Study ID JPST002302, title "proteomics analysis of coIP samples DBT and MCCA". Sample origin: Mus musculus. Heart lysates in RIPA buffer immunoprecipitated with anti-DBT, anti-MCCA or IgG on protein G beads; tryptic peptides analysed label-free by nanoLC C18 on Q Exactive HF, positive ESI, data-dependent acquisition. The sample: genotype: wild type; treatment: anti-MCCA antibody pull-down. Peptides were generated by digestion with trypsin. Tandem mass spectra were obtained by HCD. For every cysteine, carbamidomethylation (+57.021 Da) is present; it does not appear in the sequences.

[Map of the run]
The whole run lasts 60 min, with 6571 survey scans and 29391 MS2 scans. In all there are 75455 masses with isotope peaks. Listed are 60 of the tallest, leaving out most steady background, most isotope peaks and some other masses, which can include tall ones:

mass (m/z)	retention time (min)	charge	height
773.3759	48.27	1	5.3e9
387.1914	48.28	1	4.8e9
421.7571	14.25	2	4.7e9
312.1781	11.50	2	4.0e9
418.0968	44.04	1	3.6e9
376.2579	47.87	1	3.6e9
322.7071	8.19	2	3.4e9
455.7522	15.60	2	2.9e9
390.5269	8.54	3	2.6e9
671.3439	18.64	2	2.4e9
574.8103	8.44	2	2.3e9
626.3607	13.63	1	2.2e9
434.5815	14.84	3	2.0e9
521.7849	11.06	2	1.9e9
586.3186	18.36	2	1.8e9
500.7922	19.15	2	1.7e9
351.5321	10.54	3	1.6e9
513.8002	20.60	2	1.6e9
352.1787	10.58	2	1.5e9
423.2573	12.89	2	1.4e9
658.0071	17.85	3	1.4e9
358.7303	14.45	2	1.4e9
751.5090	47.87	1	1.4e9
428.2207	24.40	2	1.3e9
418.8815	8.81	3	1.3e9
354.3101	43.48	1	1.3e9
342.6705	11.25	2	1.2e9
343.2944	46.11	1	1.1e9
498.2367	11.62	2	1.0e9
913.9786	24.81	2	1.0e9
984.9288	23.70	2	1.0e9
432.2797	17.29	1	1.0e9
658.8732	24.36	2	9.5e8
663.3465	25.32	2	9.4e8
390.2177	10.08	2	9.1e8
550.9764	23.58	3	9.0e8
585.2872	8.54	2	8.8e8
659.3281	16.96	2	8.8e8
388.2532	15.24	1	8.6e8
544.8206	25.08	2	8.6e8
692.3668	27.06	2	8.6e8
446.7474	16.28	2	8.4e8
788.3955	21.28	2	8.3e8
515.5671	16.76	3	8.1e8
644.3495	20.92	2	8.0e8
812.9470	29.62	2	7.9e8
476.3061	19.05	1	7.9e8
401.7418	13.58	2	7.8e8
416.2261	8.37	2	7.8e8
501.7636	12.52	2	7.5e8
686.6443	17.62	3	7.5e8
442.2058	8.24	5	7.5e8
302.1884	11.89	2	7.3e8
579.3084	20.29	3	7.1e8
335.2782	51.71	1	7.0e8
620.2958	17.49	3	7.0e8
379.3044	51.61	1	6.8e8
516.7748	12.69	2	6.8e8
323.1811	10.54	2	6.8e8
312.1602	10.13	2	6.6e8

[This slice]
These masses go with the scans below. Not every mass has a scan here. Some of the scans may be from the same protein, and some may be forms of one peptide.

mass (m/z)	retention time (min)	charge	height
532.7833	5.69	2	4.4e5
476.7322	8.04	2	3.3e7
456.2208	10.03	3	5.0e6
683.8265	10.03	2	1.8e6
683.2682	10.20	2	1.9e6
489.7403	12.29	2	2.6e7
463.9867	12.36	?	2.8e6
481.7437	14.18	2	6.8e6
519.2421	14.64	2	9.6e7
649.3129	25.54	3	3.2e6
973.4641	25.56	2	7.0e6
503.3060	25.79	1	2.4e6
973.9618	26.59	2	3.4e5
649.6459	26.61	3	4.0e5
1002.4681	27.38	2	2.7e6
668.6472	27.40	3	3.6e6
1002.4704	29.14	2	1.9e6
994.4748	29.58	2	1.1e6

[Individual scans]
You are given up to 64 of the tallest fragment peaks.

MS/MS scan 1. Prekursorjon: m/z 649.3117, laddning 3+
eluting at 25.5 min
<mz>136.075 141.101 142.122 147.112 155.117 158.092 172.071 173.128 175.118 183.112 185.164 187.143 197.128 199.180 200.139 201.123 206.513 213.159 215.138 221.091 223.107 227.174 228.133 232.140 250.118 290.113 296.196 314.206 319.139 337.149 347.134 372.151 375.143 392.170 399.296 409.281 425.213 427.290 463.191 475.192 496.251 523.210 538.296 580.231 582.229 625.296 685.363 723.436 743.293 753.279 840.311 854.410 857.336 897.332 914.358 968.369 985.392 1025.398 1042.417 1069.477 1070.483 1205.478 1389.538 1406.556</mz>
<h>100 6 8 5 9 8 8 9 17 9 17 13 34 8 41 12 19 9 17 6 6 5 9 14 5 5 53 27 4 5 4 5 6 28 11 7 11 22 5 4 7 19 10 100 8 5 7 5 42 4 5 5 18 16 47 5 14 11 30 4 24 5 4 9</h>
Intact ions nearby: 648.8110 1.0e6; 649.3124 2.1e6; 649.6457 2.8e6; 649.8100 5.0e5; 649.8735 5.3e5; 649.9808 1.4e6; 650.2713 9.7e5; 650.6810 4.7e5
Interpreted peaks:
136.08  Y immonium
580.23  y5
296.20  b3-H2O
914.36  y8
743.29  y6
197.13  b2-H2O
1042.42  y10
392.17  y3
314.21  b3
427.29  b4
523.21  y4
857.34  y7
175.12  y1
185.16  int VI-CO
215.14  b2
897.33  y8-NH3
232.14  y2
985.39  y9
187.14  a2
201.12  int TV
1025.40  y10-NH3
399.30  a4
1406.56  y14
183.11  int TV-H2O
173.13  int TV-CO
213.16  int VI
228.13  int IGG
199.18  int II-CO
172.07  int GN
158.09  y1-NH3
409.28  b4-H2O
221.09  int YG
375.14  y3-NH3
723.44  b8-H2O
227.17  int II
1205.48  y11
840.31  y7-NH3
372.15  y6++
968.37  y9-NH3
1389.54  y14-NH3
ID: ITVIIGGSYGAGNYGMCGR
Confidence: 99%
Source protein: Methylcrotonoyl-CoA carboxylase beta chain, mitochondrial (Mccc2, Q3ULD5)

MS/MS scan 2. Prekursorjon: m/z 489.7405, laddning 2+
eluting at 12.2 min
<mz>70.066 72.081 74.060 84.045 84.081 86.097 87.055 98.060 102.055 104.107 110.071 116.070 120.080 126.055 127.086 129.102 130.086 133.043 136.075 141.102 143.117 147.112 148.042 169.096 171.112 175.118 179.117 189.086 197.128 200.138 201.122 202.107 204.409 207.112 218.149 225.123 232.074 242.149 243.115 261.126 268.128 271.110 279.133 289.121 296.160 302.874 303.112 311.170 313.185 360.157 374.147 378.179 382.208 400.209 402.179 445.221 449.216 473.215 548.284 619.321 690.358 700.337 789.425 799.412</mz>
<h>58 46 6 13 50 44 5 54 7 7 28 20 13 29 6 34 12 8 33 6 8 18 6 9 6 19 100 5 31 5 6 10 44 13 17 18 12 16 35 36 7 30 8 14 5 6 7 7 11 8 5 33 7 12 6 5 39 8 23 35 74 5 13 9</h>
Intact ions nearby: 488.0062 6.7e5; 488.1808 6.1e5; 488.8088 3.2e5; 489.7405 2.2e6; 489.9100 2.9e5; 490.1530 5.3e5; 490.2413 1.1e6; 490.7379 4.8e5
Interpreted peaks:
690.36  y7
84.08  K-NH3 immonium
72.08  V immonium
449.22  y4
261.13  a2
619.32  y6
129.10  y1-H2O
378.18  y3
271.11  b2-H2O
548.28  y5
147.11  y1
225.12  b2-CH4SO
218.15  y2
242.15  int VAA
289.12  b2
789.43  y8
130.09  y1-NH3
313.19  int AAVA
133.04  C(cam) immonium
360.16  b3
303.11  int ACA
402.18  int AVAC
201.12  y2-NH3
296.16  b3-CH4SO
200.14  y2-H2O
ID: (ac)-M(ox)VAAVACAK
Confidence: 90%
Source protein: Methylcrotonoyl-CoA carboxylase beta chain, mitochondrial (Mccc2, Q3ULD5)

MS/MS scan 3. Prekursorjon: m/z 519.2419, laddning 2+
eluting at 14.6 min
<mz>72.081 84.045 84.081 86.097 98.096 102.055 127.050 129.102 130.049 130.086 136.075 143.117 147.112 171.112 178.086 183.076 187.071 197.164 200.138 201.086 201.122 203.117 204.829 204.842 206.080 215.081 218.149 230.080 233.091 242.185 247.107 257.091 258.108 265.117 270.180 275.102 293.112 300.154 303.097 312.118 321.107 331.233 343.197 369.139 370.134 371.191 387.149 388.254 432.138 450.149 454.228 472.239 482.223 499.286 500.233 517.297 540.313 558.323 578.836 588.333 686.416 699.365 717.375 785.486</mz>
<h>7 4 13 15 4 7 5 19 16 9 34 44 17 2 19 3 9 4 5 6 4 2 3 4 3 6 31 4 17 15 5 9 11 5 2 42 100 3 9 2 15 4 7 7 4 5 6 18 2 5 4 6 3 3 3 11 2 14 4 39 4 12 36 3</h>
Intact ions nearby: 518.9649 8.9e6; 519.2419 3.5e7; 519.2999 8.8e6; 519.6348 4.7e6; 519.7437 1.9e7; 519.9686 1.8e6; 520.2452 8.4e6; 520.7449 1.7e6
Interpreted peaks:
293.11  a2
143.12  int GI-CO
588.33  y6
717.38  y7
136.08  Y immonium
218.15  y2
129.10  y1-H2O
388.25  y4
147.11  y1
130.05  a1
321.11  b2
86.10  L/I immonium
84.08  K-NH3 immonium
699.37  y7-H2O
517.30  y5
258.11  int AEG
303.10  b2-H2O
187.07  int EG
130.09  y1-NH3
102.06  E immonium
201.09  int EA
387.15  int EAEG
450.15  b3
200.14  y2-H2O
371.19  int AEGI
201.12  y2-NH3
84.05  E-H2O immonium
331.23  y3
499.29  y5-H2O
300.15  int EGI
183.08  int EA-H2O
432.14  b3-H2O
171.11  int GI
ID: (ac)-DYEAEGIAK
Confidence: 65%
Source protein: Methylcrotonoyl-CoA carboxylase beta chain, mitochondrial (Mccc2, Q3ULD5), if the peptide is right

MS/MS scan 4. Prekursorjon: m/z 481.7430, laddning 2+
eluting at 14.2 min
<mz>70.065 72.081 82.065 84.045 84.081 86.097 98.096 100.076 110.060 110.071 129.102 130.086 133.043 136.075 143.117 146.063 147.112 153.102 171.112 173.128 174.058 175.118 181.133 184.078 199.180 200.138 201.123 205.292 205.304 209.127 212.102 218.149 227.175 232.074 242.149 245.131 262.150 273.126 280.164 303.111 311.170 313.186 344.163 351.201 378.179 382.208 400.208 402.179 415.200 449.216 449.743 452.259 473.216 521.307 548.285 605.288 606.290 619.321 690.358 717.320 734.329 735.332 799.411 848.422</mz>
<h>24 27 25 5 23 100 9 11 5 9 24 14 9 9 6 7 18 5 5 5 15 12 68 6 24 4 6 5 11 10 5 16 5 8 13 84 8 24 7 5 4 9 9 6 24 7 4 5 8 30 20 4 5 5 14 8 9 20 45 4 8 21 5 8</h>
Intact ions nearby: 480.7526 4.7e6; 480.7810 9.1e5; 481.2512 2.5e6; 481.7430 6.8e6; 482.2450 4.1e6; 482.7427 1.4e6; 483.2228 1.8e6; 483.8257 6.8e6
Against scan 2, the neutral mass is about 16.00 Da lighter. Shared peaks include scan 2's y1, y2, y3, y4, y5, y6 and y7. Shifted by that mass: that scan's b2 to 273.13, b3 to 344.16.
Interpreted peaks:
245.13  a2
690.36  y7
449.22  y4
72.08  V immonium
378.18  y3
273.13  b2
129.10  y1-H2O
84.08  K-NH3 immonium
619.32  y6
147.11  y1
218.15  y2
174.06  b1
548.29  y5
130.09  y1-NH3
242.15  int VAA
133.04  C(cam) immonium
344.16  b3
313.19  int AAVA
415.20  b4
146.06  a1
201.12  y2-NH3
303.11  int ACA
402.18  int AVAC
200.14  y2-H2O
ID: (ac)-MVAAVACAK
Confidence: 90%
Source protein: Methylcrotonoyl-CoA carboxylase beta chain, mitochondrial (Mccc2, Q3ULD5)

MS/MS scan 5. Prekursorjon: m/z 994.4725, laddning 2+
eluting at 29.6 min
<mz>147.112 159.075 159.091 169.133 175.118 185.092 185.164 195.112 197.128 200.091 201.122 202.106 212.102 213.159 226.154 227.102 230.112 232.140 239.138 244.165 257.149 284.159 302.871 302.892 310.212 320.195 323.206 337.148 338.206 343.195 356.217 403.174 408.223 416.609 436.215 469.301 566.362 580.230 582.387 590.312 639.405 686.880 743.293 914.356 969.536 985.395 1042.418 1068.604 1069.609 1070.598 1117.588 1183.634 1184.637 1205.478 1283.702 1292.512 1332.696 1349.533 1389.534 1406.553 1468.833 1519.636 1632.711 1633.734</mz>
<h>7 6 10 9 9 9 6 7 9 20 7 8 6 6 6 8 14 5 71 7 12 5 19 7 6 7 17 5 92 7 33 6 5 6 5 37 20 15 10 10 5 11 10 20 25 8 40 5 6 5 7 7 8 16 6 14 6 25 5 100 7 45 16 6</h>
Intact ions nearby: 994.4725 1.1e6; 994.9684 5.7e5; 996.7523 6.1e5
Relative to scan 1, this peptide measures about 42.02 Da heavier. Shared peaks include scan 1's y2, y5, y6, y8, y9, y10, y11 and y14. Moved by the same mass: scan 1's b2 to 257.15, b3 to 356.22, b4 to 469.30.
Interpreted peaks:
1406.55  y14
338.21  b3-H2O
239.14  b2-H2O
1519.64  y15
1042.42  y10
469.30  b4
356.22  b3
1349.53  y13
914.36  y8
1632.71  y16
1205.48  y11
580.23  y5
1292.51  y12
257.15  b2
743.29  y6
582.39  b5
175.12  y1
985.40  y9
201.12  int TV
185.16  int VI-CO
213.16  int VI
639.41  b6
1389.53  y14-NH3
232.14  y2
ID: (ac)-ITVIIGGSYGAGNYGMCGR
Confidence: 85%
Source protein: Methylcrotonoyl-CoA carboxylase beta chain, mitochondrial (Mccc2, Q3ULD5)

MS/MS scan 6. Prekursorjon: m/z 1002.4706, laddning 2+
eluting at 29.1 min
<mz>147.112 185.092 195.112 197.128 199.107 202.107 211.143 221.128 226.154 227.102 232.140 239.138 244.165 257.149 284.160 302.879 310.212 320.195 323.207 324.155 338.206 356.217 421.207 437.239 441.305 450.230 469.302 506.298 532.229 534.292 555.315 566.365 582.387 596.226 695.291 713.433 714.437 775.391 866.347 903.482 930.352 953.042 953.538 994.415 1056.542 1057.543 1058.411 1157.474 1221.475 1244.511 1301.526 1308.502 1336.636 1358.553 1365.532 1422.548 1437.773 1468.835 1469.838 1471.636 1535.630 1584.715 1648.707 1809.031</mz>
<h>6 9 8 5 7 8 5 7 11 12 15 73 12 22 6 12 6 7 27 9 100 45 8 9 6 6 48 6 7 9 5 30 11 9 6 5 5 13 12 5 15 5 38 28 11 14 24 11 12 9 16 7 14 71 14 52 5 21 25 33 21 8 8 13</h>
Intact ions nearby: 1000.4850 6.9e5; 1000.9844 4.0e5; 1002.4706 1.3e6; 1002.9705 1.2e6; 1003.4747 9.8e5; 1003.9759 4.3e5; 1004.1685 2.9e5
Against scan 5, the neutral mass is about 16.00 Da heavier. The peaks in common include scan 5's b2, b3, b4, b5 and y2. Shifted by that mass: scan 5's y5 to 596.23, y8 to 930.35, y10 to 1058.41, y11 to 1221.48, y12 to 1308.50.
Interpreted peaks:
338.21  b3-H2O
239.14  b2-H2O
1358.55  y14-CH4SO
1422.55  y14
469.30  b4
356.22  b3
1471.64  y15-CH4SO
994.42  y10-CH4SO
1058.41  y10
257.15  b2
1535.63  y15
1301.53  y13-CH4SO
930.35  y8
232.14  y2
1365.53  y13
1221.48  y11
1157.47  y11-CH4SO
582.39  b5
1244.51  y12-CH4SO
596.23  y5
1648.71  y16
1584.72  y16-CH4SO
1308.50  y12
532.23  y5-CH4SO
695.29  y6-CH4SO
441.31  a4
ID: (ac)-ITVIIGGSYGAGNYGM(ox)CGR
Confidence: 85%
Source protein: Methylcrotonoyl-CoA carboxylase beta chain, mitochondrial (Mccc2, Q3ULD5)

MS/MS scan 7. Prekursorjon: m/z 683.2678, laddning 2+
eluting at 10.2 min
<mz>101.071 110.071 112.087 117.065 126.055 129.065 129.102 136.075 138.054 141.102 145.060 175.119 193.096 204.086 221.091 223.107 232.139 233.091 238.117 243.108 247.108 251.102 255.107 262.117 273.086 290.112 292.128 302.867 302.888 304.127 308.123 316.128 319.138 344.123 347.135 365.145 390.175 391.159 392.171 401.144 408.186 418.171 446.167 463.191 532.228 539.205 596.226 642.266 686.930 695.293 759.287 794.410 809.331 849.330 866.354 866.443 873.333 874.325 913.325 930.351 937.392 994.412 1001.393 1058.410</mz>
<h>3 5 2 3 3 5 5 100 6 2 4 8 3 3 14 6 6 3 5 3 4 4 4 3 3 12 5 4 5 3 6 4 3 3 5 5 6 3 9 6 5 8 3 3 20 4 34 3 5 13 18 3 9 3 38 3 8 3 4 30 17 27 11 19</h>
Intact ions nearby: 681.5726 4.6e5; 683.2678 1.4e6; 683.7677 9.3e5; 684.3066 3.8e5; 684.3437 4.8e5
Against scan 1, this peptide measures about 580.39 Da lighter. Recurring here: scan 1's y1, y2 and y3.
Interpreted peaks:
136.08  Y immonium
866.35  y8-CH4SO
596.23  y5
930.35  y8
994.41  y10-CH4SO
532.23  y5-CH4SO
1058.41  y10
759.29  y6
937.39  y9-CH4SO
221.09  int YG
695.29  y6-CH4SO
290.11  b3-H2O
1001.39  y9
392.17  y3
809.33  y7-CH4SO
418.17  b5-H2O
873.33  y7
175.12  y1
232.14  y2
308.12  b3
223.11  int SY-CO
347.14  b4-H2O
365.15  b4
129.07  int GA
292.13  int YGA
539.21  y4
145.06  b2
251.10  int SY
913.33  y8-NH3
101.07  int GA-CO
233.09  int SY-H2O
193.10  int YG-CO
117.07  a2
243.11  int AGN
112.09  R-NH3 immonium
ID: GSYGAGNYGM(ox)CGR
Confidence: 99%
Source protein: Methylcrotonoyl-CoA carboxylase beta chain, mitochondrial (Mccc2, Q3ULD5)

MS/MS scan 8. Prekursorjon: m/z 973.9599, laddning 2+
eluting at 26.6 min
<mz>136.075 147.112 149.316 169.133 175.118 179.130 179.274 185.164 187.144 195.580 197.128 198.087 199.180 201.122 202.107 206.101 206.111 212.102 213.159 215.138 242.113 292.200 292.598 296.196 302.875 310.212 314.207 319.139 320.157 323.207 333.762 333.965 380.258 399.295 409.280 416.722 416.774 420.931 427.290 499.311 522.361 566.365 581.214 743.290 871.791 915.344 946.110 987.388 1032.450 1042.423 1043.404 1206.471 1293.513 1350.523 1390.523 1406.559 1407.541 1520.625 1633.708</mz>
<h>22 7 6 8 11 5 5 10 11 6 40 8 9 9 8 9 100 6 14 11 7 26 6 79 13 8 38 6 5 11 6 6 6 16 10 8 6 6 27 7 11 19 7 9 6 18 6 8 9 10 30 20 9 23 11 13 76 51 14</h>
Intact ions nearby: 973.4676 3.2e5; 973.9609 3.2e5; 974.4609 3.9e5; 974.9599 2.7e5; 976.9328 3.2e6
Relative to scan 1, this peptide measures about 0.99 Da heavier. Shared peaks include scan 1's b2, b3, b4, y1 and y6. Moved by the same mass: that scan's y8 to 915.34, y10 to 1043.40, y11 to 1206.47, y14 to 1407.54.
Interpreted peaks:
296.20  b3-H2O
1407.54  y14
1520.63  y15
197.13  b2-H2O
314.21  b3
1043.40  y10
427.29  b4
1350.52  y13
136.08  Y immonium
1206.47  y11
915.34  y8
399.30  a4
1633.71  y16
213.16  int VI
175.12  y1
522.36  b5-H2O
1390.52  y14-NH3
215.14  b2
187.14  a2
409.28  b4-H2O
185.16  int VI-CO
201.12  int TV
743.29  y6
ID: ITVIIGGSYGAGN(deam)YGMCGR
Confidence: 85%
Source protein: Methylcrotonoyl-CoA carboxylase beta chain, mitochondrial (Mccc2, Q3ULD5)

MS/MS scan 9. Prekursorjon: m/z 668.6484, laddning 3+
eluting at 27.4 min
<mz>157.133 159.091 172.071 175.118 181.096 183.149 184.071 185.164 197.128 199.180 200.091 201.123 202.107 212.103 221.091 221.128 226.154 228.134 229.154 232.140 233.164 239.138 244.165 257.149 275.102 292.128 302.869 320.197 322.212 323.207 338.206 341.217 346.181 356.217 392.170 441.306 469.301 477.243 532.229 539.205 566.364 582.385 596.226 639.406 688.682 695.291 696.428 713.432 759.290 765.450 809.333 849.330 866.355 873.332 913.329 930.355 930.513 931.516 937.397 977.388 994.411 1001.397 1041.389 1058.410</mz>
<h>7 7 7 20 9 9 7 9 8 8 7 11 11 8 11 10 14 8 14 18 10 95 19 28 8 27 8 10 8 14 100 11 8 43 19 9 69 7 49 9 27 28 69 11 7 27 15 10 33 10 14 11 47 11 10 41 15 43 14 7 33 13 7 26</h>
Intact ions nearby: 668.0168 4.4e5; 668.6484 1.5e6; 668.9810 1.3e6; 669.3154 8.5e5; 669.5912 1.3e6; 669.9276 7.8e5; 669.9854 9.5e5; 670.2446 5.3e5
The same neutral mass as scan 6, in a different charge state, but 2 min earlier. Recurring here: scan 6's b2, b3, b4, b5, y2, y5, y8 and y10.
Interpreted peaks:
338.21  b3-H2O
239.14  b2-H2O
596.23  y5
469.30  b4
532.23  y5-CH4SO
866.36  y8-CH4SO
356.22  b3
930.36  y8
759.29  y6
994.41  y10-CH4SO
257.15  b2
582.39  b5
292.13  int YGA
695.29  y6-CH4SO
1058.41  y10
175.12  y1
392.17  y3
232.14  y2
696.43  b7
937.40  y9-CH4SO
229.15  a2
809.33  y7-CH4SO
1001.40  y9
341.22  int IIGG
201.12  int TV
639.41  b6
221.09  int YG
873.33  y7
913.33  y8-NH3
765.45  b8-H2O
441.31  a4
539.21  y4
228.13  int IGG
172.07  int GN
1041.39  y10-NH3
ID: (ac)-ITVIIGGSYGAGNYGM(ox)CGR
Confidence: 90%
Source protein: Methylcrotonoyl-CoA carboxylase beta chain, mitochondrial (Mccc2, Q3ULD5)

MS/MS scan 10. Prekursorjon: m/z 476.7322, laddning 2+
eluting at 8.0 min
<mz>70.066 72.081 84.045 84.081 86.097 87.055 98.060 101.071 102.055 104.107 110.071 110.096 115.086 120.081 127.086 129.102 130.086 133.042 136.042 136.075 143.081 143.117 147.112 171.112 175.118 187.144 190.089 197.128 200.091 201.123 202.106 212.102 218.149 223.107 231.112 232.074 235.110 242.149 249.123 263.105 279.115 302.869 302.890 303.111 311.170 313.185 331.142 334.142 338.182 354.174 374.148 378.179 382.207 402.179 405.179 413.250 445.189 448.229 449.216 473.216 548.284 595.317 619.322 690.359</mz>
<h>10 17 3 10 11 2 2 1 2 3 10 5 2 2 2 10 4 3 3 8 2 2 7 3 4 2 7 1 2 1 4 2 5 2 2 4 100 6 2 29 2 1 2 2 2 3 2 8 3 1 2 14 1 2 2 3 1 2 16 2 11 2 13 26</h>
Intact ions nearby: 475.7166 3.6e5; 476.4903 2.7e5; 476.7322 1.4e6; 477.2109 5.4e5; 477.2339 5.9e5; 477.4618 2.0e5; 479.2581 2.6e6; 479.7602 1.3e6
Compared with scan 4, the neutral mass is about 10.02 Da lighter. Recurring here: scan 4's y1, y2, y3, y4, y5, y6 and y7. Moved by the same mass: scan 4's b2 to 263.11, b3 to 334.14, b4 to 405.18.
Interpreted peaks:
235.11  a2
263.11  b2
690.36  y7
72.08  V immonium
449.22  y4
378.18  y3
619.32  y6
548.28  y5
129.10  y1-H2O
84.08  K-NH3 immonium
334.14  b3
147.11  y1
242.15  int VAA
218.15  y2
130.09  y1-NH3
232.07  int AC
171.11  int VA
136.04  a1
313.19  int AAVA
133.04  C(cam) immonium
143.12  int VA-CO
405.18  b4
143.08  int AA
331.14  int VAC
402.18  int AVAC
303.11  int ACA
115.09  int AA-CO
201.12  y2-NH3
ID: M(diox)VAAVACAK
Confidence: 85%
Source protein: Methylcrotonoyl-CoA carboxylase beta chain, mitochondrial (Mccc2, Q3ULD5)

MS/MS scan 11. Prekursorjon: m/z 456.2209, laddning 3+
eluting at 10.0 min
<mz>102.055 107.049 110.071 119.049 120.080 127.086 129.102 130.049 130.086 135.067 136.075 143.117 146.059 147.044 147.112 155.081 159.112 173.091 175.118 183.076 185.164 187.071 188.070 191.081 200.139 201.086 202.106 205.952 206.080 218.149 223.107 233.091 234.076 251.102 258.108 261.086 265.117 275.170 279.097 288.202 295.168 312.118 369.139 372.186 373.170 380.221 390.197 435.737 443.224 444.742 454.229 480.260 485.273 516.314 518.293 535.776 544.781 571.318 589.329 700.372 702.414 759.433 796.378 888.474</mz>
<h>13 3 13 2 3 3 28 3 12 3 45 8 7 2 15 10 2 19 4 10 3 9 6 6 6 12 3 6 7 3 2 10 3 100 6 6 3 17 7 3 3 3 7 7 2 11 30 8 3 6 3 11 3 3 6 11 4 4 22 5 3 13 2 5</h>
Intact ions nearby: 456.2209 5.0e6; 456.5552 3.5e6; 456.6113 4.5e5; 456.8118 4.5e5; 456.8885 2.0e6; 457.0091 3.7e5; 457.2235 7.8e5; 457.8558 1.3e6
Interpreted peaks:
251.10  a2
136.08  Y immonium
390.20  y4
129.10  y1-H2O
589.33  y6
173.09  int EA-CO
275.17  y3
147.11  y1
102.06  E immonium
759.43  y8
130.09  y1-NH3
201.09  int EA
480.26  y10++
380.22  y8++
535.78  y11-H2O++
183.08  int EA-H2O
187.07  int EG
435.74  y9-H2O++
372.19  y4-H2O
279.10  b2
518.29  y5
258.11  int AEG
444.74  y9++
200.14  y2-H2O
261.09  b2-H2O
888.47  y9
544.78  y11++
571.32  y6-H2O
218.15  y2
702.41  y7
295.17  y6++
373.17  y4-NH3
ID: DYEAEGIAKDGAK
Confidence: 99%
Source protein: Methylcrotonoyl-CoA carboxylase beta chain, mitochondrial (Mccc2, Q3ULD5)

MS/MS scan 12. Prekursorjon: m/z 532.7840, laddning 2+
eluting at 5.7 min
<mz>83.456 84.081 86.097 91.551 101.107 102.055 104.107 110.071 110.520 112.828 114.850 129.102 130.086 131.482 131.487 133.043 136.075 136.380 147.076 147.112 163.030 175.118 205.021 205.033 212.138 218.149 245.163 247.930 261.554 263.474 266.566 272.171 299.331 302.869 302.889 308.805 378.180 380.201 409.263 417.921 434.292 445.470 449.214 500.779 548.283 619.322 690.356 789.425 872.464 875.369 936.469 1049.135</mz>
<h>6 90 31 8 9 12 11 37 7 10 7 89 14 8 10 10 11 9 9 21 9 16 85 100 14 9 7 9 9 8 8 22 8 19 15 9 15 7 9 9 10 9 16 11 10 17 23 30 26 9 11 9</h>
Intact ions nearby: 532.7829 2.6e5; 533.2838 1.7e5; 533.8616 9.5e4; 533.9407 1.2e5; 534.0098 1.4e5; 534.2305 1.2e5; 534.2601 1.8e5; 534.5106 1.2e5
Against scan 2, this peptide measures about 86.09 Da heavier. The peaks in common include scan 2's y1, y2, y3, y4, y5, y6, y7 and y8.
Interpreted peaks:
84.08  K-NH3 immonium
129.10  y1-H2O
789.43  y8
872.46  y9-CH4SO
690.36  y7
147.11  y1
619.32  y6
449.21  y4
378.18  y3
130.09  y1-NH3
212.14  b2-CH4SO
936.47  y9
500.78  prec-CH4SO++
548.28  y5
133.04  C(cam) immonium
101.11  a1
218.15  y2
ID: KM(ox)VAAVACAK
Confidence: 99%
Source protein: Methylcrotonoyl-CoA carboxylase beta chain, mitochondrial (Mccc2, Q3ULD5)

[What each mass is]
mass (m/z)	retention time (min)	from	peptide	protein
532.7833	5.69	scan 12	KM(ox)VAAVACAK	Mccc2
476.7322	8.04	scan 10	M(diox)VAAVACAK	Mccc2
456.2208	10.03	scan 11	DYEAEGIAKDGAK	Mccc2
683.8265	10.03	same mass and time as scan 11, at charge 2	DYEAEGIAKDGAK	Mccc2
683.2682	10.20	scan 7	GSYGAGNYGM(ox)CGR	Mccc2
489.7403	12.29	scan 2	(ac)-M(ox)VAAVACAK	Mccc2
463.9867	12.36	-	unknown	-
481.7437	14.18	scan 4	(ac)-MVAAVACAK	Mccc2
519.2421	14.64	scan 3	(ac)-DYEAEGIAK (uncertain)	Mccc2, if the peptide is right
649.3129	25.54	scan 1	ITVIIGGSYGAGNYGMCGR	Mccc2
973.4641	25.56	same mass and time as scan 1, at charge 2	ITVIIGGSYGAGNYGMCGR	Mccc2
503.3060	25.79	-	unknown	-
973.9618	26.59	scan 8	ITVIIGGSYGAGN(deam)YGMCGR	Mccc2
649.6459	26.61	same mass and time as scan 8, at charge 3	ITVIIGGSYGAGN(deam)YGMCGR	Mccc2
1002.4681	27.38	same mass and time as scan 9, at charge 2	(ac)-ITVIIGGSYGAGNYGM(ox)CGR	Mccc2
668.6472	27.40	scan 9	(ac)-ITVIIGGSYGAGNYGM(ox)CGR	Mccc2
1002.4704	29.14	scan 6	(ac)-ITVIIGGSYGAGNYGM(ox)CGR	Mccc2
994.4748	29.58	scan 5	(ac)-ITVIIGGSYGAGNYGMCGR	Mccc2

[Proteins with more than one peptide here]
- Scans 1, 2, 4, 5, 6, 7, 8, 9, 10, 11 and 12: 5 peptides of Methylcrotonoyl-CoA carboxylase beta chain, mitochondrial (Mccc2, Q3ULD5). These scans cover residues 412-433 and 437-455 of its 563 residues. Scan 3 may belong here too.